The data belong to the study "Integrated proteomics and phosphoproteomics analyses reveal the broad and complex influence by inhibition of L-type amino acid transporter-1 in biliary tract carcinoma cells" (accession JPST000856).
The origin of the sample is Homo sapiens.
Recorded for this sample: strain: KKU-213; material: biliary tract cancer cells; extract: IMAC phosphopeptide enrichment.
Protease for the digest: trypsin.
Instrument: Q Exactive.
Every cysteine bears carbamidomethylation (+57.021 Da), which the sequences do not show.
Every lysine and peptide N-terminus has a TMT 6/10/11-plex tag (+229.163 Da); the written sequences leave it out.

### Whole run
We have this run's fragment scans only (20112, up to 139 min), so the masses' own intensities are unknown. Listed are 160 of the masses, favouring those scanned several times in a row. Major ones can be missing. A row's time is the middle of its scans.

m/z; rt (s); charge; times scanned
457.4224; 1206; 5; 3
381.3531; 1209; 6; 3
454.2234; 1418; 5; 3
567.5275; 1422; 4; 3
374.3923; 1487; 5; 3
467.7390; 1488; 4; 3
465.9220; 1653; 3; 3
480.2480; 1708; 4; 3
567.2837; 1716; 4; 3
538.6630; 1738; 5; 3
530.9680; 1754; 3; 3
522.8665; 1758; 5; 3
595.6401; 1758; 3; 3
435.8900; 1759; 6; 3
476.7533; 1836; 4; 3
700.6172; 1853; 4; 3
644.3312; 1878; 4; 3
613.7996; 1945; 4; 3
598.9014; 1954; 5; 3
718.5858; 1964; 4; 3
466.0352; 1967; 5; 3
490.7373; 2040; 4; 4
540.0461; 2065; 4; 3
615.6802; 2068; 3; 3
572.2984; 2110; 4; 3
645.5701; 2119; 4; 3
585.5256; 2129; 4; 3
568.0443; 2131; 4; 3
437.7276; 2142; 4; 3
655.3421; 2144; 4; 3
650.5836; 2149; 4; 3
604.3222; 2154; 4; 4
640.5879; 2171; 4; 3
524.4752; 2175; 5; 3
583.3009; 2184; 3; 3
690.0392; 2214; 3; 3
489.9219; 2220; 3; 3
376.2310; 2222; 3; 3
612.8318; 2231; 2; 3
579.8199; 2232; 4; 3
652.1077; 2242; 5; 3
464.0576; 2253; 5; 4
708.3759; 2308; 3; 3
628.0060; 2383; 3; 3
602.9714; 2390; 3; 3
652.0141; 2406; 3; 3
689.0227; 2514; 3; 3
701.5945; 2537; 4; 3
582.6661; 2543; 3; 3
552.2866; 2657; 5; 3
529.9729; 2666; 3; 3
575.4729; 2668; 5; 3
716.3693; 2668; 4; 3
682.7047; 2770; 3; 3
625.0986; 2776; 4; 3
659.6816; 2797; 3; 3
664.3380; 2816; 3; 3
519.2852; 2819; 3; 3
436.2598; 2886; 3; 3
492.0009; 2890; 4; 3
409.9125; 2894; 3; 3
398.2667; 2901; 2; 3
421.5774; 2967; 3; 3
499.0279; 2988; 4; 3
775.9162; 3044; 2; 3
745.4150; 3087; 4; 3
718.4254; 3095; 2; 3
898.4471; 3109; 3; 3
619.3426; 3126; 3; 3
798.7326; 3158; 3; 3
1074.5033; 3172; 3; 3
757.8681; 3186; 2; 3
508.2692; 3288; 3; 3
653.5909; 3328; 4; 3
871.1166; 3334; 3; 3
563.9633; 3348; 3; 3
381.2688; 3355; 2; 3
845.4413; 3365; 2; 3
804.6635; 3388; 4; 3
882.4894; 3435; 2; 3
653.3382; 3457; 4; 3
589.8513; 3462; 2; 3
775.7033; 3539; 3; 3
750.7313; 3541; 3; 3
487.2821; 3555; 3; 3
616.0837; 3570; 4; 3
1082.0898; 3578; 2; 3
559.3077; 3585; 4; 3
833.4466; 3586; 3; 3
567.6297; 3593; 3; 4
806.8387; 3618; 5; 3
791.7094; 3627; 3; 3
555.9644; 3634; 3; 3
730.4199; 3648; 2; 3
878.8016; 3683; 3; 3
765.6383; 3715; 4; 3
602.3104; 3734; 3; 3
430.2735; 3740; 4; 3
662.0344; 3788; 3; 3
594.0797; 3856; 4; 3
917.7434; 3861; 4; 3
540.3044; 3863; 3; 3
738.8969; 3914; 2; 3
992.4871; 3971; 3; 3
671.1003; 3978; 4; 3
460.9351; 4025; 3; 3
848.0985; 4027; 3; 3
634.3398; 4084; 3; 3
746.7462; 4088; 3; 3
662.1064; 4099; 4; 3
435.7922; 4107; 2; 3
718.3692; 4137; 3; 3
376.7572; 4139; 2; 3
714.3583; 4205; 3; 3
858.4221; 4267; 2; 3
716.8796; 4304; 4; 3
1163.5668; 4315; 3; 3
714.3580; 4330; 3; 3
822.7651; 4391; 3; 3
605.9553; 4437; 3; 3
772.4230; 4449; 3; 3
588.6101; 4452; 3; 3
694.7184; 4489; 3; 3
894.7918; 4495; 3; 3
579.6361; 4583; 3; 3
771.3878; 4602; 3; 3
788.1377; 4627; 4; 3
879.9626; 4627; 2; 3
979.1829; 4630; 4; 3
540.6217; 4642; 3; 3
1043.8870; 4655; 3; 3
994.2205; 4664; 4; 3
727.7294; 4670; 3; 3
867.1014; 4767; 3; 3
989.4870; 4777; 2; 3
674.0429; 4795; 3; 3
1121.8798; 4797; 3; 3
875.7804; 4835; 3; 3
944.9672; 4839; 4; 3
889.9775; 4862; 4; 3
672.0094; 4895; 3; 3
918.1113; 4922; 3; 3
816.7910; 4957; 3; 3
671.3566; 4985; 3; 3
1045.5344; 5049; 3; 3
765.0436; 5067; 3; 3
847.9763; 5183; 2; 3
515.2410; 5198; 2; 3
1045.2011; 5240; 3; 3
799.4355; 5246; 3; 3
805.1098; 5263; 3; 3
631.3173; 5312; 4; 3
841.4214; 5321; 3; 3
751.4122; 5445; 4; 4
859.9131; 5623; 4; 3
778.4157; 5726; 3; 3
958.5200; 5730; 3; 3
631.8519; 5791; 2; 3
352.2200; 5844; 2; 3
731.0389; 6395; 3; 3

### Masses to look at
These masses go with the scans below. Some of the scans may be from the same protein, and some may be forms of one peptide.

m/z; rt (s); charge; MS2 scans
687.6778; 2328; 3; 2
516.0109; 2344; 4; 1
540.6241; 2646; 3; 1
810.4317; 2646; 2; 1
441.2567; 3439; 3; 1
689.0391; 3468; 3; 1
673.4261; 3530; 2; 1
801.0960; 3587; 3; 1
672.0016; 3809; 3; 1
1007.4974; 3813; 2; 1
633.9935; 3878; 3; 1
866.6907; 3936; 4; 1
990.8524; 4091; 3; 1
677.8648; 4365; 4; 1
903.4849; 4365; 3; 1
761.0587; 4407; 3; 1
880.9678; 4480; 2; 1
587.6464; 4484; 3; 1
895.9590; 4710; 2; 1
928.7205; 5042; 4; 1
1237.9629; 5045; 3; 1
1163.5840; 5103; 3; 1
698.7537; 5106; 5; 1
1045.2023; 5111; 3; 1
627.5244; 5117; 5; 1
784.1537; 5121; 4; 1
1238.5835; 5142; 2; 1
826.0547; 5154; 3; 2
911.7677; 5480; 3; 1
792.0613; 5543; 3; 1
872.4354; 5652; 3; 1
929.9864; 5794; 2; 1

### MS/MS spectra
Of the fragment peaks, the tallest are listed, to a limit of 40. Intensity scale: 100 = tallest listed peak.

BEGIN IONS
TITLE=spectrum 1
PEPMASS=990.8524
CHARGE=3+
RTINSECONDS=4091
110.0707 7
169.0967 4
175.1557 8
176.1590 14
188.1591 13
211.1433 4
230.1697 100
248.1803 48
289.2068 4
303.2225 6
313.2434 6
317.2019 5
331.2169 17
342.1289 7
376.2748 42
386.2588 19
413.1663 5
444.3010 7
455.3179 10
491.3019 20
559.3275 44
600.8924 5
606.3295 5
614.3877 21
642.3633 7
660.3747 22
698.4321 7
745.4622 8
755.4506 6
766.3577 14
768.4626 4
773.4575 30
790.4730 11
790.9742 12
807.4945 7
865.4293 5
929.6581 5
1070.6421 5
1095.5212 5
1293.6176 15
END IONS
Proposed sequence: TLDTLPKPATT[Phospho]PTTEVCDDK
Estimated confidence: likely, 80%
Close rivals: TLDTLPKPAT[Phospho]TPTTEVCDDK (unlikely, 20%)
Ions assigned (first sequence): {"230.1697": "tag ion", "559.3275": "b3", "376.2748": "y1", "773.4575": "b5", "660.3747": "b4", "614.3877": "b7 2+", "491.3019": "y2", "331.2169": "b1", "1293.6176": "y9", "766.3577": "y4", "790.9742": "b11-H3PO4 2+ 13C", "790.4730": "b11-H3PO4 2+", "455.3179": "int. PK", "745.4622": "a5", "698.4321": "b9 2+", "642.3633": "b4-H2O", "444.3010": "b2", "755.4506": "b5-H2O", "303.2225": "a1", "865.4293": "y5", "606.3295": "y3", "1095.5212": "y7", "211.1433": "int. LP", "169.0967": "int. PA"}

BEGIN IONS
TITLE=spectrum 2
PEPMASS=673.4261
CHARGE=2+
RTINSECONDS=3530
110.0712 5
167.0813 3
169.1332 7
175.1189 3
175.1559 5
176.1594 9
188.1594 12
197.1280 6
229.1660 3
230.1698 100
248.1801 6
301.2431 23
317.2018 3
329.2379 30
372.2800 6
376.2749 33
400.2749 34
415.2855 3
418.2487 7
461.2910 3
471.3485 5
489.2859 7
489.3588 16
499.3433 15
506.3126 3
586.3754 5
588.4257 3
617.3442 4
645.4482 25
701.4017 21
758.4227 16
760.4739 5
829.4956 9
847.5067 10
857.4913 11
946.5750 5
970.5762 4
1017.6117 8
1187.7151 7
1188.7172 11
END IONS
Proposed sequence: VAVSDGVIK
Estimated confidence: confident, 99%
Ions assigned: {"230.1698": "tag ion", "400.2749": "b2", "376.2749": "y1", "329.2379": "b1", "645.4482": "y4", "301.2431": "a1", "701.4017": "b5", "489.3588": "y2", "758.4227": "b6", "499.3433": "b3", "857.4913": "b7", "847.5067": "y6", "829.4956": "y6-H2O", "1017.6117": "y8", "372.2800": "a2", "946.5750": "y7", "760.4739": "y5", "471.3485": "a3", "586.3754": "b4", "970.5762": "b8", "588.4257": "y3"}

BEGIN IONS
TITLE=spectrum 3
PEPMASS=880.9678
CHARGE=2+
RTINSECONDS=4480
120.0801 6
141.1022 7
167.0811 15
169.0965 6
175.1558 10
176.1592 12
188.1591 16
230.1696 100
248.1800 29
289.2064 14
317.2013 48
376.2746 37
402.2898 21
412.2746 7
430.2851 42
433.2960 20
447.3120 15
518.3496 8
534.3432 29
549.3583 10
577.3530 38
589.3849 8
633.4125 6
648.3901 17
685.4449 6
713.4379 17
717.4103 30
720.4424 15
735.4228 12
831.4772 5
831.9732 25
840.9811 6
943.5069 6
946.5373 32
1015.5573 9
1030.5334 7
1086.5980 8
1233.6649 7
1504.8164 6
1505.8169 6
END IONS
Proposed sequence: SIFAS[Phospho]PESVTGK
Estimated confidence: confident, 99%
Ions assigned: {"230.1696": "tag ion", "317.2013": "b1", "430.2851": "b2", "577.3530": "b3", "376.2746": "y1", "946.5373": "y7", "717.4103": "b5-H3PO4", "534.3432": "y3", "831.9732": "parent-H3PO4 2+", "402.2898": "a2", "433.2960": "y2", "648.3901": "b4", "720.4424": "y5", "289.2064": "a1", "549.3583": "a3", "1015.5573": "y8-H3PO4", "1086.5980": "y9-H3PO4", "1030.5334": "b8-H3PO4", "1233.6649": "y10-H3PO4", "412.2746": "b2-H2O", "120.0801": "imm. F", "943.5069": "b7-H3PO4", "633.4125": "y4", "831.4772": "y6-H2O"}

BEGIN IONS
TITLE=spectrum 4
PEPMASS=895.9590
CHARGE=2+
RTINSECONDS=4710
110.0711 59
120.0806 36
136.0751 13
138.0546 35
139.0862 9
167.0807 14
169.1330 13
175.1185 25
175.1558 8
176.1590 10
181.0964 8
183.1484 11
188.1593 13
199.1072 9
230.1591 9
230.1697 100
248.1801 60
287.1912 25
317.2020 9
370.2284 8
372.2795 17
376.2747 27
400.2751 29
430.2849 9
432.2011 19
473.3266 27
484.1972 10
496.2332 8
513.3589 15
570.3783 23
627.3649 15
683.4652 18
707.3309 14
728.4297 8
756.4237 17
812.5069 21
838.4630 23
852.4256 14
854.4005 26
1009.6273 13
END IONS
Proposed sequence: GLLGLEPVPSS[Phospho]PCR
Estimated confidence: likely, 75%
Close rivals: GLLGLEPVPS[Phospho]SPCR (unlikely, 25%)
Ions assigned (first sequence): {"230.1697": "tag ion", "400.2751": "b2", "287.1912": "b1", "175.1185": "y1", "570.3783": "b4", "812.5069": "b6", "432.2011": "y3", "683.4652": "b5", "372.2795": "a2", "513.3589": "b3"}

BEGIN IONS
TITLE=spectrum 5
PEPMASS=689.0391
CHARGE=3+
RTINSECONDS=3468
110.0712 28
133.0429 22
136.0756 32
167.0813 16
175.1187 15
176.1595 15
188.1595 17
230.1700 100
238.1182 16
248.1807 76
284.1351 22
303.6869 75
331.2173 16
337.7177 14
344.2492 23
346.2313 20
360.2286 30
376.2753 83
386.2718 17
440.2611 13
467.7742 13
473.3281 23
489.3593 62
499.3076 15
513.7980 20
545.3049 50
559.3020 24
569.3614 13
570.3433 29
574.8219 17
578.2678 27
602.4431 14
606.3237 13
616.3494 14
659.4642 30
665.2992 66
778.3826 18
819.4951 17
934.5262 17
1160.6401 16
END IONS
Proposed sequence: RHT[Phospho]IASGVDCGLLK
Estimated confidence: confident, 99%
Ions assigned: {"230.1700": "tag ion", "376.2753": "y1", "303.6869": "b3-H3PO4 2+", "489.3593": "y2", "659.4642": "y4", "360.2286": "b4-H3PO4 2+", "110.0712": "imm. H", "133.0429": "imm. C(cam)", "574.8219": "b9-H3PO4 2+", "819.4951": "y5", "934.5262": "y6", "386.2718": "b1", "602.4431": "y3"}

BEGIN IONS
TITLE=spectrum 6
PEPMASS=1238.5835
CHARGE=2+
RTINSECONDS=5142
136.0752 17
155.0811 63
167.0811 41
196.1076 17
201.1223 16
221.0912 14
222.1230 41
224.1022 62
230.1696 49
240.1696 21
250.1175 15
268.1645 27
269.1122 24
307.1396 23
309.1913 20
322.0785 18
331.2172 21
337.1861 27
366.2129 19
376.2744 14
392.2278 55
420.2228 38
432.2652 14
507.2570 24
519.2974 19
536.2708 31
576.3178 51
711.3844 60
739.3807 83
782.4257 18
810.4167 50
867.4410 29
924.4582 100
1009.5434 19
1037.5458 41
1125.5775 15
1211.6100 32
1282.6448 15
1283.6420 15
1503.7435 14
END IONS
Proposed sequence: TTSGYAGGLSSAYGGLTS[Phospho]PGLSY
Estimated confidence: likely, 80%
Close rivals: TTSGYAGGLSSAYGGLT[Phospho]SPGLSY (unlikely, 10%); TTSGYAGGLSSAY[Phospho]GGLTSPGLSY (unlikely, 5%)
Ions assigned (first sequence): {"924.4582": "b8", "739.3807": "b5", "155.0811": "int. PG", "711.3844": "a5", "576.3178": "b4", "810.4167": "b6", "230.1696": "tag ion", "1037.5458": "b9", "1211.6100": "b11", "536.2708": "y5", "867.4410": "b7", "268.1645": "int. PGL", "269.1122": "y2", "331.2172": "b1", "1009.5434": "a9", "519.2974": "b3", "782.4257": "a6", "322.0785": "int. S[Phospho]PG", "136.0752": "imm. Y", "201.1223": "int. LS", "1283.6420": "b12 13C", "1282.6448": "b12", "432.2652": "b2", "221.0912": "int. GY"}

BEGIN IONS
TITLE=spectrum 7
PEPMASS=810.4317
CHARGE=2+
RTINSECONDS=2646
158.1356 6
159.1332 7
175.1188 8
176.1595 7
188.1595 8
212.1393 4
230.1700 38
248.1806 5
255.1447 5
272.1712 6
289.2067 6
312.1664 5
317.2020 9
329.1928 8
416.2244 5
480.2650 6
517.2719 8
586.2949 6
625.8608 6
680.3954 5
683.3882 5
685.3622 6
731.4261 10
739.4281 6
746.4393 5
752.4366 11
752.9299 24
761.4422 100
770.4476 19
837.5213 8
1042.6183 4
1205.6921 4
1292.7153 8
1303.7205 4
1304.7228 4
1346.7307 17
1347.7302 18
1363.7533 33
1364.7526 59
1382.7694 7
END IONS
Proposed sequence: SYKVS[Phospho]TSGPR
Estimated confidence: probable, 95%
Ions assigned: {"761.4422": "parent-H3PO4 2+", "230.1700": "tag ion", "317.2020": "b1", "837.5213": "b3", "175.1188": "y1", "329.1928": "y3", "517.2719": "y5", "685.3622": "y7-H3PO4", "289.2067": "a1", "272.1712": "y2", "480.2650": "b2", "625.8608": "b8-H3PO4 2+", "586.2949": "y6-H3PO4", "255.1447": "y2-NH3", "416.2244": "y4", "312.1664": "y3-NH3", "1205.6921": "y9-H3PO4", "1042.6183": "y8-H3PO4"}

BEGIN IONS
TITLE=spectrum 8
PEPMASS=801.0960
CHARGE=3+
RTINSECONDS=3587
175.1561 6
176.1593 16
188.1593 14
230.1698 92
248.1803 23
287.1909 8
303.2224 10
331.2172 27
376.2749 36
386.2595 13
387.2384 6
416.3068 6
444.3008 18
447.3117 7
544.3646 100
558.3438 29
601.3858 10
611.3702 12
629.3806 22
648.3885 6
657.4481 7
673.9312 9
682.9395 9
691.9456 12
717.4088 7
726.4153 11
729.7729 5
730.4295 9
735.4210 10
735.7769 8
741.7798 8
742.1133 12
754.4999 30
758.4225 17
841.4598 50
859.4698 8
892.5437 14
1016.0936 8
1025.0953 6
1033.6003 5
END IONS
Proposed sequence: TLNAET[Phospho]PKSS[Phospho]PLPAK
Estimated confidence: likely, 80%
Close rivals: TLNAET[Phospho]PKS[Phospho]SPLPAK (unlikely, 10%); TLNAETPKS[Phospho]S[Phospho]PLPAK (unlikely, 5%)
Ions assigned (first sequence): {"544.3646": "y3", "230.1698": "tag ion", "841.4598": "b6-H3PO4", "376.2749": "y1", "754.4999": "y5", "558.3438": "b3", "331.2172": "b1", "629.3806": "b4", "444.3008": "b2", "758.4225": "b5", "611.3702": "b4-H2O", "601.3858": "a4", "303.2224": "a1", "682.9395": "y9-H3PO4 2+", "730.4295": "a5", "447.3117": "y2", "657.4481": "y4", "416.3068": "a2", "648.3885": "b8-H3PO4 2+"}

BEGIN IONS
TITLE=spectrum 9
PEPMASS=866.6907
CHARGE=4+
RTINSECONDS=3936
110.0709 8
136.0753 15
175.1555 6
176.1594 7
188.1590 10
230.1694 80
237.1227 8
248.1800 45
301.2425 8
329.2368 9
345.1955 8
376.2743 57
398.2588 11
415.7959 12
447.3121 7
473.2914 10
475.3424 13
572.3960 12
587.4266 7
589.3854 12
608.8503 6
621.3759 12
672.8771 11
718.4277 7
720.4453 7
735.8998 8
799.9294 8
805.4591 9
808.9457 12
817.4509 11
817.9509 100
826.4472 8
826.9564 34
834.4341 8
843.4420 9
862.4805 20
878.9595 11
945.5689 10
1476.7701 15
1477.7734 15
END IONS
Proposed sequence: TKQEPSSQGS[Phospho]QSALQTYELGSENVK
Estimated confidence: probable, 90%
Ions assigned: {"230.1694": "tag ion", "376.2743": "y1", "862.4805": "y6", "136.0753": "imm. Y", "475.3424": "y2", "589.3854": "y3", "672.8771": "b8 2+", "878.9595": "b13-H3PO4 2+", "945.5689": "b4", "473.2914": "b4 2+", "843.4420": "b12-H3PO4 2+", "805.4591": "y5", "735.8998": "b10-H3PO4 2+", "799.9294": "b11-H3PO4 2+", "718.4277": "y4", "608.8503": "b7 2+"}

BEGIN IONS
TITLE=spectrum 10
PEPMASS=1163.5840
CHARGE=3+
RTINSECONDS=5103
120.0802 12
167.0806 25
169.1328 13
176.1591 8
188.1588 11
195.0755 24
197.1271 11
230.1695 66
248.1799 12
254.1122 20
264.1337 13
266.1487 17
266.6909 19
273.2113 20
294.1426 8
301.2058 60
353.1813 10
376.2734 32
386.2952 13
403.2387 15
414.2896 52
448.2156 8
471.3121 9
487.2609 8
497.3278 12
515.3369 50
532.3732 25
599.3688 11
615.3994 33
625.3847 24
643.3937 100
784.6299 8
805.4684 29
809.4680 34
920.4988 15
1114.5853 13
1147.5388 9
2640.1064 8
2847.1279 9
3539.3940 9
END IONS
Proposed sequence: ALTQPS[Phospho]PVSTPSSVQFFLQEDDSADRK
Estimated confidence: likely, 75%
Close rivals: ALTQPSPVST[Phospho]PSSVQFFLQEDDSADRK (unlikely, 5%)
Ions assigned (first sequence): {"643.3937": "b4", "230.1695": "tag ion", "301.2058": "b1", "414.2896": "b2", "515.3369": "b3", "809.4680": "b6-H3PO4", "615.3994": "a4", "376.2734": "y1", "805.4684": "y5", "532.3732": "y2", "625.3847": "b4-H2O", "273.2113": "a1", "266.6909": "y2 2+", "920.4988": "y6", "403.2387": "y5 2+", "386.2952": "a2", "169.1328": "int. PV-CO", "497.3278": "b3-H2O", "120.0802": "imm. F", "197.1271": "int. PV", "1147.5388": "y8-NH3"}

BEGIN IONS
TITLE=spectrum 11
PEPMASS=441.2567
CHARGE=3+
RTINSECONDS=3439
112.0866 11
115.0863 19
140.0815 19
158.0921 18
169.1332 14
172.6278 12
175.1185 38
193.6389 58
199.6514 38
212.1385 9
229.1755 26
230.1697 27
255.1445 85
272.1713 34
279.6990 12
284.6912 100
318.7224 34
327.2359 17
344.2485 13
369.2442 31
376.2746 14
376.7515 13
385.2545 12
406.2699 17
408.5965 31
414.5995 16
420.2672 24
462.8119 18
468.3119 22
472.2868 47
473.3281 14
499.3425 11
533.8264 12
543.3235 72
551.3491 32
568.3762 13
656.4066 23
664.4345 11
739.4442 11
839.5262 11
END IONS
Proposed sequence: RVT[Phospho]IASLPR
Estimated confidence: confident, 99%
Ions assigned: {"284.6912": "b3-H3PO4 2+", "255.1445": "y2-NH3", "543.3235": "y5", "193.6389": "b1 2+", "472.2868": "y4", "175.1185": "y1", "272.1713": "y2", "408.5965": "parent-H3PO4 3+", "230.1697": "tag ion", "420.2672": "b6-H3PO4 2+", "656.4066": "y6", "468.3119": "b2-NH3", "158.0921": "y1-NH3", "376.7515": "b5-H3PO4 2+", "568.3762": "b3-H3PO4", "385.2545": "y3", "739.4442": "y7-H3PO4", "112.0866": "imm. R-NH3", "839.5262": "b6-H3PO4"}

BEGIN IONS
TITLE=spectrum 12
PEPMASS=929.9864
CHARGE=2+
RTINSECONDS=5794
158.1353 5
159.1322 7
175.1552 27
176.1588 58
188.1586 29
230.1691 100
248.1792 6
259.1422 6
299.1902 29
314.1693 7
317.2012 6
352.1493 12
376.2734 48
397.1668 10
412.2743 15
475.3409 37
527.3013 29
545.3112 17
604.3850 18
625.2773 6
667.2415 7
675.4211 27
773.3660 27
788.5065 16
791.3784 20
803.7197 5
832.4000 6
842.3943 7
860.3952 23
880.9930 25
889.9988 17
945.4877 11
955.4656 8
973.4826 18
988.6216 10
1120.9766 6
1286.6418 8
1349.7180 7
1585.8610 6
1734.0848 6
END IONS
Proposed sequence: S[Phospho]LDMDSIIAEVK
Estimated confidence: confident, 99%
Ions assigned: {"230.1691": "tag ion", "376.2734": "y1", "475.3409": "y2", "527.3013": "b3-H3PO4", "675.4211": "y4", "773.3660": "b5-H3PO4", "880.9930": "parent-H3PO4 2+", "860.3952": "b6-H3PO4", "604.3850": "y3", "973.4826": "b7-H3PO4", "788.5065": "y5", "412.2743": "b2-H3PO4", "397.1668": "b1", "988.6216": "y7", "1286.6418": "b10-H3PO4", "314.1693": "int. IAE", "1349.7180": "y10", "625.2773": "b3"}

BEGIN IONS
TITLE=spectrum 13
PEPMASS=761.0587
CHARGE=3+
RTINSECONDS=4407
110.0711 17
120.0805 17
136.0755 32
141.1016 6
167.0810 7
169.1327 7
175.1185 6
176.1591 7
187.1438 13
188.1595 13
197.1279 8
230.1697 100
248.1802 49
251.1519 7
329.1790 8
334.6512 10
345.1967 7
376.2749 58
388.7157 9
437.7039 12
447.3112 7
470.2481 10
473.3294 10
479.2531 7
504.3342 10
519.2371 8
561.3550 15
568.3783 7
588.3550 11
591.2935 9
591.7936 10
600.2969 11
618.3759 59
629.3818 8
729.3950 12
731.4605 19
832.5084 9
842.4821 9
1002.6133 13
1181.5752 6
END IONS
Proposed sequence: DRS[Phospho]SFYVN[Deamidated]GLTLGGQK
Estimated confidence: probable, 90%
Ions assigned: {"230.1697": "tag ion", "618.3759": "y4", "376.2749": "y1", "136.0755": "imm. Y", "731.4605": "y5", "120.0805": "imm. F", "561.3550": "y3", "1002.6133": "y8", "334.6512": "b3 2+", "504.3342": "y2", "591.7936": "b8-H3PO4 2+ 13C", "832.5084": "y6", "591.2935": "b8-H3PO4 2+", "329.1790": "b4-H3PO4 2+", "345.1967": "b1", "251.1519": "b2 2+", "1181.5752": "b8-H3PO4"}

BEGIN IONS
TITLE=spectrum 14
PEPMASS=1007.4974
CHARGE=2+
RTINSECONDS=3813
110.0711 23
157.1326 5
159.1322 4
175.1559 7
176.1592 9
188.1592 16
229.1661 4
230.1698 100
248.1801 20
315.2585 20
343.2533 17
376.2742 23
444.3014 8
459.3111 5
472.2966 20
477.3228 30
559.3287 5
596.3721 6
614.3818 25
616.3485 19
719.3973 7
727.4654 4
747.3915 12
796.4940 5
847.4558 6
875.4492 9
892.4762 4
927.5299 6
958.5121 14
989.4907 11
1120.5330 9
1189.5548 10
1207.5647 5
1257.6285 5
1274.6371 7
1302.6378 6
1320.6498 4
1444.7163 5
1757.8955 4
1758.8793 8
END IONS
Proposed sequence: LESGMQNMS[Phospho]IHTK
Estimated confidence: confident, 99%
Ions assigned: {"230.1698": "tag ion", "477.3228": "y2", "614.3818": "y3", "376.2742": "y1", "110.0711": "imm. H", "472.2966": "b2", "315.2585": "a1", "616.3485": "b4", "343.2533": "b1", "958.5121": "parent-H3PO4 2+", "747.3915": "b5", "989.4907": "b7", "1189.5548": "b9-H3PO4", "875.4492": "b6", "1120.5330": "b8", "444.3014": "a2", "719.3973": "a5", "596.3721": "y3-H2O", "1302.6378": "b10-H3PO4", "927.5299": "y6-H3PO4", "847.4558": "a6", "459.3111": "y2-H2O", "796.4940": "y5-H3PO4", "559.3287": "b3", "1444.7163": "y11-H3PO4", "727.4654": "y4"}

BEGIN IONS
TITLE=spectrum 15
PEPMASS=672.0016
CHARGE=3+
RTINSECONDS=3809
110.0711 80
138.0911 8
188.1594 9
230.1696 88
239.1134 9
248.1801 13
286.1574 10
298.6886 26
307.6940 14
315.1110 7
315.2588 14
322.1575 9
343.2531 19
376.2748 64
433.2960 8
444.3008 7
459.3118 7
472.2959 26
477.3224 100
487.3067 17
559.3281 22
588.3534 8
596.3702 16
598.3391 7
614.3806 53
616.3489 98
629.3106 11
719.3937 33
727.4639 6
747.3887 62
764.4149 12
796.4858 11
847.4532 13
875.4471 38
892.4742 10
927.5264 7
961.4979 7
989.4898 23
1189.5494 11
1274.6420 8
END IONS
The same neutral mass as scan 14, in a different charge state and at about the same time. Recurring here: scan 14's b4, b5, b6, b7, y1, y2, y3 and y4.
Proposed sequence: LESGMQNMS[Phospho]IHTK
Estimated confidence: confident, 99%
Ions assigned: {"477.3224": "y2", "616.3489": "b4", "230.1696": "tag ion", "110.0711": "imm. H", "376.2748": "y1", "747.3887": "b5", "614.3806": "y3", "875.4471": "b6", "719.3937": "a5", "298.6886": "y3-H2O 2+", "472.2959": "b2", "989.4898": "b7", "559.3281": "b3", "343.2531": "b1", "596.3702": "y3-H2O", "307.6940": "y3 2+", "315.2588": "a1", "847.4532": "a6", "796.4858": "y5-H3PO4", "1189.5494": "b9-H3PO4", "239.1134": "int. HT", "588.3534": "a4", "927.5264": "y6-H3PO4", "444.3008": "a2", "598.3391": "b4-H2O", "961.4979": "a7", "459.3118": "y2-H2O", "727.4639": "y4"}

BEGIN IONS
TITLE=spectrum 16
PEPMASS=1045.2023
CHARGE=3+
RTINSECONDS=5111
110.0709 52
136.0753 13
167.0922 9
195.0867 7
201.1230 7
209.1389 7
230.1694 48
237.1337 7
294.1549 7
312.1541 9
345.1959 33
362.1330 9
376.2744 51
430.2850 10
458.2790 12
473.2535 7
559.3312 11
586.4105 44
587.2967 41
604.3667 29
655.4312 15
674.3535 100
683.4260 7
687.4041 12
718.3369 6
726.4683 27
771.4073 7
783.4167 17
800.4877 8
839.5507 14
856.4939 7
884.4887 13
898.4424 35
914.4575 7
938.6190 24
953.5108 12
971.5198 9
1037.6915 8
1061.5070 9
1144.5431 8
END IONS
Proposed sequence: DITDPLSLNTCTDEGHVVLAS[Phospho]PLK
Estimated confidence: confident, 99%
Ions assigned: {"674.3535": "b4", "110.0709": "imm. H", "376.2744": "y1", "230.1694": "tag ion", "586.4105": "y3", "345.1959": "b1", "726.4683": "y5-H3PO4", "938.6190": "y7-H3PO4", "655.4312": "y4-H3PO4", "839.5507": "y6-H3PO4", "884.4887": "b6", "458.2790": "b2", "953.5108": "b7-H2O", "559.3312": "b3", "430.2850": "a2", "971.5198": "b7", "167.0922": "int. GH-CO", "1037.6915": "y8-H3PO4", "294.1549": "int. GHV", "771.4073": "b5", "195.0867": "int. GH", "237.1337": "int. HV", "209.1389": "int. HV-CO", "856.4939": "a6", "201.1230": "int. LS"}

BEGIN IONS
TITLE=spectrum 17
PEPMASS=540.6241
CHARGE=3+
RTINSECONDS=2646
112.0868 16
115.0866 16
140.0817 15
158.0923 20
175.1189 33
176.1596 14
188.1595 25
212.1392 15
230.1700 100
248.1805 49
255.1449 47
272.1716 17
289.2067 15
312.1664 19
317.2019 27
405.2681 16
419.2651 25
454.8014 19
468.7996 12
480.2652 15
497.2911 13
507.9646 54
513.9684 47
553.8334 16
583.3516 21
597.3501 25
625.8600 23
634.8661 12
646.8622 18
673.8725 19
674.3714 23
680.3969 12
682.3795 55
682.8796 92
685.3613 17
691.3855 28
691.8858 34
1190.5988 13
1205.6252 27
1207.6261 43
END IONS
Same neutral mass as scan 7, at another charge and at about the same time. A modification may sit on another residue here, which would move the fragments between the two sites. Shared peaks include scan 7's b1, b2, y1 and y2.
Proposed sequence: SYKVST[Phospho]SGPR
Estimated confidence: possible, 55%
Close rivals: SYKVS[Phospho]TSGPR (unlikely, 35%); SYKVSTS[Phospho]GPR (unlikely, 5%)
Ions assigned (first sequence): {"230.1700": "tag ion", "507.9646": "parent-H3PO4 3+", "255.1449": "y2-NH3", "175.1189": "y1", "317.2019": "b1", "597.3501": "b7-H3PO4 2+", "419.2651": "b3 2+", "625.8600": "b8-H3PO4 2+", "158.0923": "y1-NH3", "312.1664": "y3-NH3", "685.3613": "y7-H3PO4", "272.1716": "y2", "553.8334": "b6-H3PO4 2+", "112.0868": "imm. R-NH3", "480.2652": "b2", "289.2067": "a1", "468.7996": "b4 2+"}

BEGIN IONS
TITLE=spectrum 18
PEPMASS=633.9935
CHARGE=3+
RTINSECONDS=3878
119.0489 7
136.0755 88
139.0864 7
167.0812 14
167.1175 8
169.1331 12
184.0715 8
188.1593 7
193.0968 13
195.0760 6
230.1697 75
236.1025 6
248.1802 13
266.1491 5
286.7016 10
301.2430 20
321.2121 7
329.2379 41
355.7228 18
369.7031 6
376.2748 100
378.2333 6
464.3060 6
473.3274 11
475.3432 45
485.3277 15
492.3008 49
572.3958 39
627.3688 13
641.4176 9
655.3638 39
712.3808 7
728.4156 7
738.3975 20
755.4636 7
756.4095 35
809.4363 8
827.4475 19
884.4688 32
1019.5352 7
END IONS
Proposed sequence: VYYTAGYNS[Phospho]PVK
Estimated confidence: confident, 99%
Ions assigned: {"376.2748": "y1", "136.0755": "imm. Y", "230.1697": "tag ion", "492.3008": "b2", "475.3432": "y2", "329.2379": "b1", "572.3958": "y3", "655.3638": "b3", "756.4095": "b4", "884.4688": "b6", "301.2430": "a1", "738.3975": "b4-H2O", "827.4475": "b5", "627.3688": "a3", "286.7016": "y3 2+", "641.4176": "y4-H3PO4", "809.4363": "b5-H2O", "755.4636": "y5-H3PO4", "728.4156": "a4", "321.2121": "y4-H3PO4 2+", "464.3060": "a2", "378.2333": "y5-H3PO4 2+"}

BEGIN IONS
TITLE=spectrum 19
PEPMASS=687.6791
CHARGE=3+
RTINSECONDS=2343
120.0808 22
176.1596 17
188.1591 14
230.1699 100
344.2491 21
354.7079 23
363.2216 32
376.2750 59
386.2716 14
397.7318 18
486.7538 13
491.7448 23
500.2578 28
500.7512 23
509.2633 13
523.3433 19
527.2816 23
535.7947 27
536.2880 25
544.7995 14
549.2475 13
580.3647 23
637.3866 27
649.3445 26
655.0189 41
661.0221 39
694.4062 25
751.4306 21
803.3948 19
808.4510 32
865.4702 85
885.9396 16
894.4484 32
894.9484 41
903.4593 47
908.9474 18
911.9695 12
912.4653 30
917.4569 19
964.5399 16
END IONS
Proposed sequence: RRNS[Phospho]CNVGGGGGGFK
Estimated confidence: confident, 99%
Ions assigned: {"230.1699": "tag ion", "865.4702": "y8", "376.2750": "y1", "655.0189": "parent-H3PO4 3+", "808.4510": "y7", "363.2216": "b4-H3PO4 2+", "500.2578": "b6-H3PO4 2+", "637.3866": "y4", "694.4062": "y5", "580.3647": "y3", "120.0808": "imm. F", "751.4306": "y6", "523.3433": "y2", "964.5399": "y9", "386.2716": "b1", "549.2475": "b6 2+"}

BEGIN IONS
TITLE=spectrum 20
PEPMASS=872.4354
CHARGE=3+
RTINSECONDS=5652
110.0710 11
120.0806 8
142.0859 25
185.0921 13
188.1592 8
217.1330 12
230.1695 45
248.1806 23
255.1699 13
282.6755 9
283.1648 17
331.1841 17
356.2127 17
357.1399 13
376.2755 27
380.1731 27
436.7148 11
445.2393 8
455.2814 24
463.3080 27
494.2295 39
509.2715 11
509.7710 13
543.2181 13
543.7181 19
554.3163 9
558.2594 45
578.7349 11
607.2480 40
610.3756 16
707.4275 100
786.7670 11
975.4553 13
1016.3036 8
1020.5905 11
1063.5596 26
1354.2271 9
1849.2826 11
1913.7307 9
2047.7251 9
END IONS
Proposed sequence: GS[Phospho]VHS[Phospho]LDAGLLLPSGDPFSK
Estimated confidence: confident, 99%
Ions assigned: {"707.4275": "y4", "230.1695": "tag ion", "558.2594": "b9-H3PO4 2+", "607.2480": "b9 2+", "494.2295": "b7-H3PO4 2+", "463.3080": "y2", "380.1731": "b5-H3PO4 2+", "376.2755": "y1", "1063.5596": "y8", "455.2814": "b3-H3PO4", "356.2127": "b2-H3PO4", "610.3756": "y3", "357.1399": "int. PSGD", "185.0921": "int. PS", "543.2181": "b7 2+", "436.7148": "b6-H3PO4 2+", "110.0710": "imm. H", "578.7349": "b8 2+", "120.0806": "imm. F"}

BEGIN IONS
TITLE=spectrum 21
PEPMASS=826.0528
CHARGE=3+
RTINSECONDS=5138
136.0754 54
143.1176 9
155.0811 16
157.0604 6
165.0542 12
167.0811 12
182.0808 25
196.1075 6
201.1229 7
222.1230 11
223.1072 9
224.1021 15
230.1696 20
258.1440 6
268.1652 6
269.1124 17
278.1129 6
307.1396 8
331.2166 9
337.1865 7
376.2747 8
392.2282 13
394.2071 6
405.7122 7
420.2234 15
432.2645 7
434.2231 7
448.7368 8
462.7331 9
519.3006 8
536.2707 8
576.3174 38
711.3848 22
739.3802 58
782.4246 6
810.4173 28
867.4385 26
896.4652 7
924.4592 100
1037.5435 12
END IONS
Proposed sequence: TTSGYAGGLSSAYGGLTS[Phospho]PGLSY
Estimated confidence: possible, 55%
Close rivals: TTSGYAGGLS[Phospho]SAYGGLTSPGLSY (unlikely, 15%); TTSGYAGGLSS[Phospho]AYGGLTSPGLSY (unlikely, 10%); TTSGYAGGLSSAYGGLT[Phospho]SPGLSY (unlikely, 10%)
Ions assigned (first sequence): {"924.4592": "b8", "739.3802": "b5", "136.0754": "imm. Y", "576.3174": "b4", "810.4173": "b6", "867.4385": "b7", "182.0808": "y1", "711.3848": "a5", "230.1696": "tag ion", "269.1124": "y2", "155.0811": "int. PG", "1037.5435": "b9", "331.2166": "b1", "519.3006": "b3", "536.2707": "y5", "201.1229": "int. LS", "896.4652": "a8", "432.2645": "b2", "268.1652": "int. PGL", "278.1129": "int. YGG", "258.1440": "int. GLS", "782.4246": "a6"}

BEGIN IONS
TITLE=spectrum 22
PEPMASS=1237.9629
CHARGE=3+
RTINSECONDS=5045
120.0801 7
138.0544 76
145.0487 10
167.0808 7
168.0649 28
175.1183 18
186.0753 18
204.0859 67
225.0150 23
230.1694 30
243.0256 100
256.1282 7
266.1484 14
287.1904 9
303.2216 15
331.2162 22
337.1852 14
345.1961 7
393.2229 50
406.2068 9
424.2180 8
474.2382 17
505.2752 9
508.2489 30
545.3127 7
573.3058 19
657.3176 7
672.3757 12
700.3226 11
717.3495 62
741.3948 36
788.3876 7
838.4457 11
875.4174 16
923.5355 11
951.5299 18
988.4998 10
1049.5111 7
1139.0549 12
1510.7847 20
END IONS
Proposed sequence: DEVVS[Phospho]PLPSALQGPSGSLSAPPAASVISAPPSSSSR
Estimated confidence: probable, 90%
Ions assigned: {"717.3495": "y7", "741.3948": "b5-H3PO4", "230.1694": "tag ion", "1510.7847": "y16", "573.3058": "b3", "175.1183": "y1", "951.5299": "b7-H3PO4", "474.2382": "b2", "875.4174": "y9", "266.1484": "int. APP", "337.1852": "int. APPA", "672.3757": "b4", "838.4457": "b6-H3PO4", "700.3226": "y7-NH3", "988.4998": "y10", "424.2180": "int. PPAAS", "256.1282": "int. PSA", "1049.5111": "b7", "788.3876": "y8", "545.3127": "a3", "345.1961": "b1"}

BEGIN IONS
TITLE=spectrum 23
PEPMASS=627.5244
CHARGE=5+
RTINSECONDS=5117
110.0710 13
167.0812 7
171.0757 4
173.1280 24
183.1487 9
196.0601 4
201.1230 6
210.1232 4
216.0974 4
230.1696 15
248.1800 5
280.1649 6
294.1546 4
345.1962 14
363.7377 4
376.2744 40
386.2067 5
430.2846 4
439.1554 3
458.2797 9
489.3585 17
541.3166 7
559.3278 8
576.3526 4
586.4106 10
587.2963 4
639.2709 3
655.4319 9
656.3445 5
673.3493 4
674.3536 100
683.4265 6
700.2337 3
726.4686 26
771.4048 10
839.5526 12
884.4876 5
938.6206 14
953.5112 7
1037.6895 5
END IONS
The same neutral mass as scan 16, at another charge and at about the same time. The peaks in common include that scan's b1, b2, b3, b4, b5, b6, y1 and y3.
Proposed sequence: DITDPLSLNTCTDEGHVVLAS[Phospho]PLK
Estimated confidence: confident, 99%
Ions assigned: {"674.3536": "b4", "376.2744": "y1", "726.4686": "y5-H3PO4", "173.1280": "int. LS-CO", "489.3585": "y2", "230.1696": "tag ion", "345.1962": "b1", "938.6206": "y7-H3PO4", "110.0710": "imm. H", "839.5526": "y6-H3PO4", "586.4106": "y3", "771.4048": "b5", "458.2797": "b2", "655.4319": "y4-H3PO4", "559.3278": "b3", "953.5112": "b7-H2O", "541.3166": "b3-H2O", "201.1230": "int. LS", "884.4876": "b6", "656.3445": "b4-H2O", "1037.6895": "y8-H3PO4", "430.2846": "a2", "216.0974": "int. NT", "363.7377": "y5-H3PO4 2+", "294.1546": "int. GHV", "439.1554": "int. DEGH"}

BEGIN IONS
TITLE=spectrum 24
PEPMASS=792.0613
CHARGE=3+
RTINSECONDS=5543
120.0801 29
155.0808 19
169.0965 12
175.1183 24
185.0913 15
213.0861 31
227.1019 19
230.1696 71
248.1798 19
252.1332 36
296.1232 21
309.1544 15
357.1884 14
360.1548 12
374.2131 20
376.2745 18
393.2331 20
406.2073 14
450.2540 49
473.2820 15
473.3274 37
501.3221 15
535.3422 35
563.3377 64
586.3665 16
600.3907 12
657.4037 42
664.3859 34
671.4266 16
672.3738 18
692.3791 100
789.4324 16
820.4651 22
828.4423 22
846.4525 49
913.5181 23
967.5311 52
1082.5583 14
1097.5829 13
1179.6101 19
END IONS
Proposed sequence: YGLEPGPAT[Phospho]PDFYALVAQR
Estimated confidence: confident, 99%
Ions assigned: {"692.3791": "b4", "230.1696": "tag ion", "563.3377": "b3", "967.5311": "y8", "450.2540": "b2", "846.4525": "b6", "657.4037": "y6", "252.1332": "int. PGP", "535.3422": "a3", "664.3859": "a4", "213.0861": "int. PD", "120.0801": "imm. F", "175.1183": "y1", "820.4651": "y7", "828.4423": "b6-H2O", "393.2331": "b1", "374.2131": "y3", "1179.6101": "y10", "227.1019": "int. EP", "155.0808": "int. PG", "586.3665": "y5", "789.4324": "b5", "473.2820": "y4", "185.0913": "int. PD-CO", "1082.5583": "y9", "357.1884": "y3-NH3", "1097.5829": "b9-H3PO4", "169.0965": "int. PA", "360.1548": "int. PDF"}

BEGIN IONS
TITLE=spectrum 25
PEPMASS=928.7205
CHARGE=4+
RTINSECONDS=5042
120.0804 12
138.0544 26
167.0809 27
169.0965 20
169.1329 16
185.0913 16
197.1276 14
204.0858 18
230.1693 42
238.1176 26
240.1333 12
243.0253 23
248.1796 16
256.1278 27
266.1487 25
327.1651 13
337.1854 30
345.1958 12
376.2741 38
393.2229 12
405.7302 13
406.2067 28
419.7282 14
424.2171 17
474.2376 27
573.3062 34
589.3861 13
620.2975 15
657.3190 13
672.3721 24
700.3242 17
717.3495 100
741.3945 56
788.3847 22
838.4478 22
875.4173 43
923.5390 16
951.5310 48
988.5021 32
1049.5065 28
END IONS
Same neutral mass as scan 22, at another charge and at about the same time. Recurring here: that scan's b2, b3, b4, b7, y7, y8, y9 and y10.
Proposed sequence: DEVVS[Phospho]PLPSALQGPSGSLSAPPAASVISAPPSSSSR
Estimated confidence: probable, 90%
Ions assigned: {"717.3495": "y7", "741.3945": "b5-H3PO4", "951.5310": "b7-H3PO4", "875.4173": "y9", "230.1693": "tag ion", "573.3062": "b3", "988.5021": "y10", "337.1854": "int. APPA", "1049.5065": "b7", "474.2376": "b2", "167.0809": "int. PS-H2O", "256.1278": "int. PSA", "238.1176": "int. PSA-H2O", "266.1487": "int. APP", "672.3721": "b4", "788.3847": "y8", "838.4478": "b6-H3PO4", "169.0965": "int. AP", "424.2171": "int. PPAAS", "700.3242": "y7-NH3", "185.0913": "int. PS", "620.2975": "y6", "327.1651": "int. PAAS", "240.1333": "int. PAA", "345.1958": "b1"}

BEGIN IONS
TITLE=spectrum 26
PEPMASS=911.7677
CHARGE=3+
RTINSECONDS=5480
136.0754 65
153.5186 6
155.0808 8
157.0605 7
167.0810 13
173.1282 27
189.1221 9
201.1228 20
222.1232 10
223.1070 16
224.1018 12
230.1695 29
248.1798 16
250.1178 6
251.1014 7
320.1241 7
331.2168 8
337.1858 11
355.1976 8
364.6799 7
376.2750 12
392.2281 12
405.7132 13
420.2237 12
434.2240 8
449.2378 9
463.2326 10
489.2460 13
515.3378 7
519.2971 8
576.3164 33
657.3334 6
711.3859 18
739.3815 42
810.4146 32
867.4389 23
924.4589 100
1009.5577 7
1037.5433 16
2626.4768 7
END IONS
Proposed sequence: TTSGYAGGLSSAYGGLTS[Phospho]PGLSYSLG
Estimated confidence: possible, 45%
Close rivals: TTSGYAGGLSS[Phospho]AYGGLTSPGLSYSLG (unlikely, 10%); TTSGYAGGLS[Phospho]SAYGGLTSPGLSYSLG (unlikely, 10%); TTSGYAGGLSSAYGGLTSPGLS[Phospho]YSLG (unlikely, 5%)
Ions assigned (first sequence): {"924.4589": "b8", "136.0754": "imm. Y", "739.3815": "b5", "576.3164": "b4", "810.4146": "b6", "230.1695": "tag ion", "173.1282": "int. LS-CO", "867.4389": "b7", "201.1228": "int. LS", "711.3859": "a5", "223.1070": "int. SY-CO", "1037.5433": "b9", "189.1221": "y2", "355.1976": "int. PGLS", "331.2168": "b1", "519.2971": "b3", "155.0808": "int. PG", "251.1014": "int. SY"}

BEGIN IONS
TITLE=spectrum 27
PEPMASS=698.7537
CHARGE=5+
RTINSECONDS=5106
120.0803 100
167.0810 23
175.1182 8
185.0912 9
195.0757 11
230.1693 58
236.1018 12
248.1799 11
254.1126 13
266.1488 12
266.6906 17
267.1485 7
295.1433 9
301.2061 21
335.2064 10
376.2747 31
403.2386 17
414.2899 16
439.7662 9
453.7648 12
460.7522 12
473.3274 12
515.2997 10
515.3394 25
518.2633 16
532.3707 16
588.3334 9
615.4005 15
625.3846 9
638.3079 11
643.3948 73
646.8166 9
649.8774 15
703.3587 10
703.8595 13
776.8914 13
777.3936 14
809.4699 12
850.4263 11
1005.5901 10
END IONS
Proposed sequence: ALTQPS[Phospho]PVSTPSSVQFFLQEDDSADRK at M+1
Estimated confidence: probable, 90%
Ions assigned: {"120.0803": "imm. F", "643.3948": "b4", "230.1693": "tag ion", "376.2747": "y1", "515.3394": "b3", "167.0810": "int. PS-H2O", "301.2061": "b1", "403.2386": "y5 2+", "266.6906": "y2 2+", "532.3707": "y2", "414.2899": "b2", "518.2633": "y7 2+", "615.4005": "a4", "777.3936": "y11 2+ 13C", "703.8595": "y10 2+ 13C", "776.8914": "y11 2+", "460.7522": "y6 2+", "809.4699": "b6-H3PO4", "850.4263": "y12 2+", "638.3079": "y9-NH3 2+", "703.3587": "y10 2+", "1005.5901": "b8-H3PO4", "185.0912": "int. PS", "646.8166": "y9 2+", "295.1433": "int. FF", "625.3846": "b4-H2O", "267.1485": "int. FF-CO"}

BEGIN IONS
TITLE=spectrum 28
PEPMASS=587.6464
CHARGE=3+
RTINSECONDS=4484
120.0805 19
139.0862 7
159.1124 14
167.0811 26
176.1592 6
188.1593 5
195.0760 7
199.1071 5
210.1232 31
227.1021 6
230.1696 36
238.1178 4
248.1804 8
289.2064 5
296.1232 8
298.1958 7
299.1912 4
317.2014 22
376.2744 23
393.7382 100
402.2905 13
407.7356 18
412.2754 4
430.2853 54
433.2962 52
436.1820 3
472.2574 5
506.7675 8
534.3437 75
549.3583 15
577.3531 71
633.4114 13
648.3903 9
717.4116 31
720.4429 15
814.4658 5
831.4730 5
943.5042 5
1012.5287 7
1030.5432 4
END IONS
The same neutral mass as scan 3, in a different charge state and at about the same time. Recurring here: that scan's b2, b3, b4, y1, y2, y3, y4 and y5.
Proposed sequence: SIFAS[Phospho]PESVTGK
Estimated confidence: confident, 99%
Ions assigned: {"534.3437": "y3", "577.3531": "b3", "430.2853": "b2", "433.2962": "y2", "230.1696": "tag ion", "717.4116": "b5-H3PO4", "376.2744": "y1", "317.2014": "b1", "120.0805": "imm. F", "549.3583": "a3", "720.4429": "y5", "633.4114": "y4", "402.2905": "a2", "648.3903": "b4", "227.1021": "int. PE", "199.1071": "int. PE-CO", "943.5042": "b7-H3PO4", "831.4730": "y6-H2O", "289.2064": "a1", "814.4658": "b6-H3PO4", "1030.5432": "b8-H3PO4", "412.2754": "b2-H2O"}

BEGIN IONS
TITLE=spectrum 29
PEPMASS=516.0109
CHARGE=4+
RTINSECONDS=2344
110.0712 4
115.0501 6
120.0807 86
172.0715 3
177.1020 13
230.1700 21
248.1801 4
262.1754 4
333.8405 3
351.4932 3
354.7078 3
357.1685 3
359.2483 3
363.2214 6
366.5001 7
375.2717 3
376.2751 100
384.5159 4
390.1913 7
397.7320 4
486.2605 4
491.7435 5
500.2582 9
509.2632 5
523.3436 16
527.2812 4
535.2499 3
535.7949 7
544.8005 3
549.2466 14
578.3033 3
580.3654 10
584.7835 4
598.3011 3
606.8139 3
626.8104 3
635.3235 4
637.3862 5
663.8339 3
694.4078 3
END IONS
Same neutral mass as scan 19, in a different charge state and at about the same time. Shared peaks include scan 19's b6 2+, y1, y2, y3, y4 and y5.
Proposed sequence: RRNS[Phospho]CNVGGGGGGFK
Estimated confidence: confident, 99%
Ions assigned: {"376.2751": "y1", "120.0807": "imm. F", "230.1700": "tag ion", "523.3436": "y2", "549.2466": "b6 2+", "580.3654": "y3", "500.2582": "b6-H3PO4 2+", "366.5001": "b6 3+", "115.0501": "int. GG", "363.2214": "b4-H3PO4 2+", "637.3862": "y4", "262.1754": "y2 2+", "635.3235": "b10-H3PO4 2+", "172.0715": "int. GGG", "606.8139": "b9-H3PO4 2+", "359.2483": "y1-NH3", "578.3033": "b8-H3PO4 2+", "663.8339": "b11-H3PO4 2+", "694.4078": "y5"}

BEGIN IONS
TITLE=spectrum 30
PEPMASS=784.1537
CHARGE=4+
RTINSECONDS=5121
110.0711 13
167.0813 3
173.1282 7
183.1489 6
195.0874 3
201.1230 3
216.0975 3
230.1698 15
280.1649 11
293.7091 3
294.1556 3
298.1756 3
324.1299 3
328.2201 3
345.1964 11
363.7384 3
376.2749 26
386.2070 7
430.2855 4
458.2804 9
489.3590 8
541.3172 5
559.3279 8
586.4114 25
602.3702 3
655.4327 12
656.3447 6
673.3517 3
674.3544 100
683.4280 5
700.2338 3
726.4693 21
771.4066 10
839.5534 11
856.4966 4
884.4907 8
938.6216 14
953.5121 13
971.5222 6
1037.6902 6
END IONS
Same neutral mass as scan 23, at another charge and at about the same time. Recurring here: that scan's b2, b3, b4, b5, b6, y1, y2 and y3.
Proposed sequence: DITDPLSLNTCTDEGHVVLAS[Phospho]PLK
Estimated confidence: confident, 99%
Ions assigned: {"674.3544": "b4", "376.2749": "y1", "586.4114": "y3", "726.4693": "y5-H3PO4", "230.1698": "tag ion", "938.6216": "y7-H3PO4", "110.0711": "imm. H", "953.5121": "b7-H2O", "655.4327": "y4-H3PO4", "280.1649": "int. PLS-H2O", "345.1964": "b1", "839.5534": "y6-H3PO4", "771.4066": "b5", "458.2804": "b2", "489.3590": "y2", "559.3279": "b3", "884.4907": "b6", "173.1282": "int. LS-CO", "1037.6902": "y8-H3PO4", "656.3447": "b4-H2O", "971.5222": "b7", "541.3172": "b3-H2O", "430.2855": "a2", "856.4966": "a6", "216.0975": "int. NT", "201.1230": "int. LS", "298.1756": "int. PLS", "294.1556": "int. GHV", "363.7384": "y5-H3PO4 2+", "195.0874": "int. GH", "324.1299": "int. EGH", "328.2201": "y4-H3PO4 2+", "293.7091": "y3 2+"}

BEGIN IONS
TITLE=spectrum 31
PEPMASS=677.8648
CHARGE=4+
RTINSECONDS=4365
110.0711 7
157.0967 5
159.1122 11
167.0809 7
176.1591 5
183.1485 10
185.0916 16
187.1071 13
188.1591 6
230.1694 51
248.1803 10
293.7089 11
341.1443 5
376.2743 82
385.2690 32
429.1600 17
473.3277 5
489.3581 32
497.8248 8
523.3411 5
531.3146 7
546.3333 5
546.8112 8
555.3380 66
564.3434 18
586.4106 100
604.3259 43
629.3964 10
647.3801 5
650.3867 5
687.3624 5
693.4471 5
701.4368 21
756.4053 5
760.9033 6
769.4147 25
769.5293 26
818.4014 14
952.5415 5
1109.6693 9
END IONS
Proposed sequence: KLS[Phospho]PQDPSEDVSSVDPLK
Estimated confidence: confident, 99%
Ions assigned: {"586.4106": "y3", "376.2743": "y1", "555.3380": "b6-H3PO4 2+", "230.1694": "tag ion", "604.3259": "b6 2+", "489.3581": "y2", "385.2690": "b3-H3PO4 2+", "769.5293": "b3-H3PO4", "769.4147": "b10-H3PO4 2+", "701.4368": "y4", "429.1600": "int. DPSE", "185.0916": "int. PS", "818.4014": "b10 2+", "187.1071": "int. VS", "293.7089": "y3 2+", "159.1122": "int. VS-CO", "1109.6693": "b6-H3PO4", "497.8248": "b5-H3PO4 2+", "546.8112": "b5 2+", "167.0809": "int. PS-H2O", "687.3624": "b8-H2O 2+", "157.0967": "int. PS-CO", "647.3801": "b8-H3PO4 2+", "341.1443": "int. PQD"}

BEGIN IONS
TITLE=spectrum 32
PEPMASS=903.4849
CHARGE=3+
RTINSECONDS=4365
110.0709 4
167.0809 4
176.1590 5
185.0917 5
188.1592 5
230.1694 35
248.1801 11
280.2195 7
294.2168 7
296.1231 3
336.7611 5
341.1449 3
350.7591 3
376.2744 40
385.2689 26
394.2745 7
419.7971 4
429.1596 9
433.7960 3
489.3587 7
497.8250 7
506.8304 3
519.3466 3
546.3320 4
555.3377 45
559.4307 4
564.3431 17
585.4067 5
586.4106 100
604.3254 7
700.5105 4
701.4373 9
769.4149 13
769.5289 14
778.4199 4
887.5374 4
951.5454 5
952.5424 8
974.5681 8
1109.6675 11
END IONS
The same neutral mass as scan 31, at another charge and at about the same time. Recurring here: that scan's b6 2+, y1, y2, y3 and y4.
Proposed sequence: KLS[Phospho]PQDPSEDVSSVDPLK
Estimated confidence: confident, 99%
Ions assigned: {"586.4106": "y3", "555.3377": "b6-H3PO4 2+", "376.2744": "y1", "230.1694": "tag ion", "385.2689": "b3-H3PO4 2+", "769.5289": "b3-H3PO4", "769.4149": "b10-H3PO4 2+", "1109.6675": "b6-H3PO4", "701.4373": "y4", "429.1596": "int. DPSE", "974.5681": "y7", "489.3587": "y2", "497.8250": "b5-H3PO4 2+", "294.2168": "b1 2+", "604.3254": "b6 2+", "185.0917": "int. PS", "887.5374": "y6", "559.4307": "a1", "167.0809": "int. PS-H2O", "700.5105": "b2", "341.1449": "int. PQD", "433.7960": "b4-H3PO4 2+", "350.7591": "b2 2+"}

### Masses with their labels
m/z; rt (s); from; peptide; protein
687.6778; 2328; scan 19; RRNS[Phospho]CNVGGGGGGFK; MEPCE
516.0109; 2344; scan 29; RRNS[Phospho]CNVGGGGGGFK; MEPCE
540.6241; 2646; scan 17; SYKVST[Phospho]SGPR (site uncertain); KRT8 (or a close relative)
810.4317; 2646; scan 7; SYKVS[Phospho]TSGPR; KRT8 (or a close relative)
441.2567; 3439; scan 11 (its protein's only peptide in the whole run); RVT[Phospho]IASLPR; IRAG2 (rests on one peptide)
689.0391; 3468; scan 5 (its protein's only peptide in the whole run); RHT[Phospho]IASGVDCGLLK; SAPCD2 (rests on one peptide)
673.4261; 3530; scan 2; VAVSDGVIK; CFL1
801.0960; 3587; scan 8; TLNAET[Phospho]PKSS[Phospho]PLPAK (site uncertain); MEPCE
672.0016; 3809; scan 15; LESGMQNMS[Phospho]IHTK; KRT8 (or a close relative)
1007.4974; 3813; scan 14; LESGMQNMS[Phospho]IHTK; KRT8 (or a close relative)
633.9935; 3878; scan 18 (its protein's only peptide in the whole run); VYYTAGYNS[Phospho]PVK; HEBP2 (rests on one peptide)
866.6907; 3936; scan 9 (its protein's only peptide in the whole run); TKQEPSSQGS[Phospho]QSALQTYELGSENVK; TMEM154 (rests on one peptide)
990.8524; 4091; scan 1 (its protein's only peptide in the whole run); TLDTLPKPATT[Phospho]PTTEVCDDK (site uncertain); ZFHX4 (rests on one peptide)
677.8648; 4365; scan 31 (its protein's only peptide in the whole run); KLS[Phospho]PQDPSEDVSSVDPLK; HS1BP3 (rests on one peptide)
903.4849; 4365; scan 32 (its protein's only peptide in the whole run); KLS[Phospho]PQDPSEDVSSVDPLK; HS1BP3 (rests on one peptide)
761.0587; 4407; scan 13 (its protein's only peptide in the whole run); DRS[Phospho]SFYVN[Deamidated]GLTLGGQK; PFN1 (rests on one peptide)
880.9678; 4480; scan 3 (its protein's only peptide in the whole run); SIFAS[Phospho]PESVTGK; SMNDC1 (rests on one peptide)
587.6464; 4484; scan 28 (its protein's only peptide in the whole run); SIFAS[Phospho]PESVTGK; SMNDC1 (rests on one peptide)
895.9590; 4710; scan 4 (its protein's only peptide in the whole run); GLLGLEPVPSS[Phospho]PCR (site uncertain); KLF11 (rests on one peptide)
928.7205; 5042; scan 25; DEVVS[Phospho]PLPSALQGPSGSLSAPPAASVISAPPSSSSR; MEPCE
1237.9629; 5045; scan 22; DEVVS[Phospho]PLPSALQGPSGSLSAPPAASVISAPPSSSSR; MEPCE
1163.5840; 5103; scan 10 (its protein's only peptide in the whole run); ALTQPS[Phospho]PVSTPSSVQFFLQEDDSADRK (uncertain); SLC4A2, if the peptide is right (rests on one peptide)
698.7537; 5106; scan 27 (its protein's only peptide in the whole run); ALTQPS[Phospho]PVSTPSSVQFFLQEDDSADRK at M+1; SLC4A2 (rests on one peptide)
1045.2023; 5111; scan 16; DITDPLSLNTCTDEGHVVLAS[Phospho]PLK; MEPCE
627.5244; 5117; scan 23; DITDPLSLNTCTDEGHVVLAS[Phospho]PLK; MEPCE
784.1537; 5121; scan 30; DITDPLSLNTCTDEGHVVLAS[Phospho]PLK; MEPCE
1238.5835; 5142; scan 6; TTSGYAGGLSSAYGGLTS[Phospho]PGLSY (site uncertain); KRT8 (or a close relative)
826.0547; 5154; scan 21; TTSGYAGGLSSAYGGLTS[Phospho]PGLSY (site uncertain); KRT8 (or a close relative)
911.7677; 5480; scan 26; TTSGYAGGLSSAYGGLTS[Phospho]PGLSYSLG (only a guess); KRT8 (or a close relative), if the peptide is right
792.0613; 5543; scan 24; YGLEPGPAT[Phospho]PDFYALVAQR; BCL2L12
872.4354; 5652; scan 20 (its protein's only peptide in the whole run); GS[Phospho]VHS[Phospho]LDAGLLLPSGDPFSK; RABEP1 (rests on one peptide)
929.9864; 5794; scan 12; S[Phospho]LDMDSIIAEVK; KRT8 (or a close relative)

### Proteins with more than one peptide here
- Scans 6, 7, 12, 14, 15, 17 and 21: 4 peptides of Keratin, type II cytoskeletal 8 (KRT8, P05787). These scans cover residues 9-18, 253-264 and 402-437 of its 483 residues. Scan 26 may belong here too.
- Scans 8, 16, 19, 22, 23, 25, 29 and 30: 4 peptides of 7SK snRNA methylphosphate capping enzyme (MEPCE, Q7L2J0). These scans cover residues 149-163, 208-222, 234-257 and 326-361 of its 689 residues.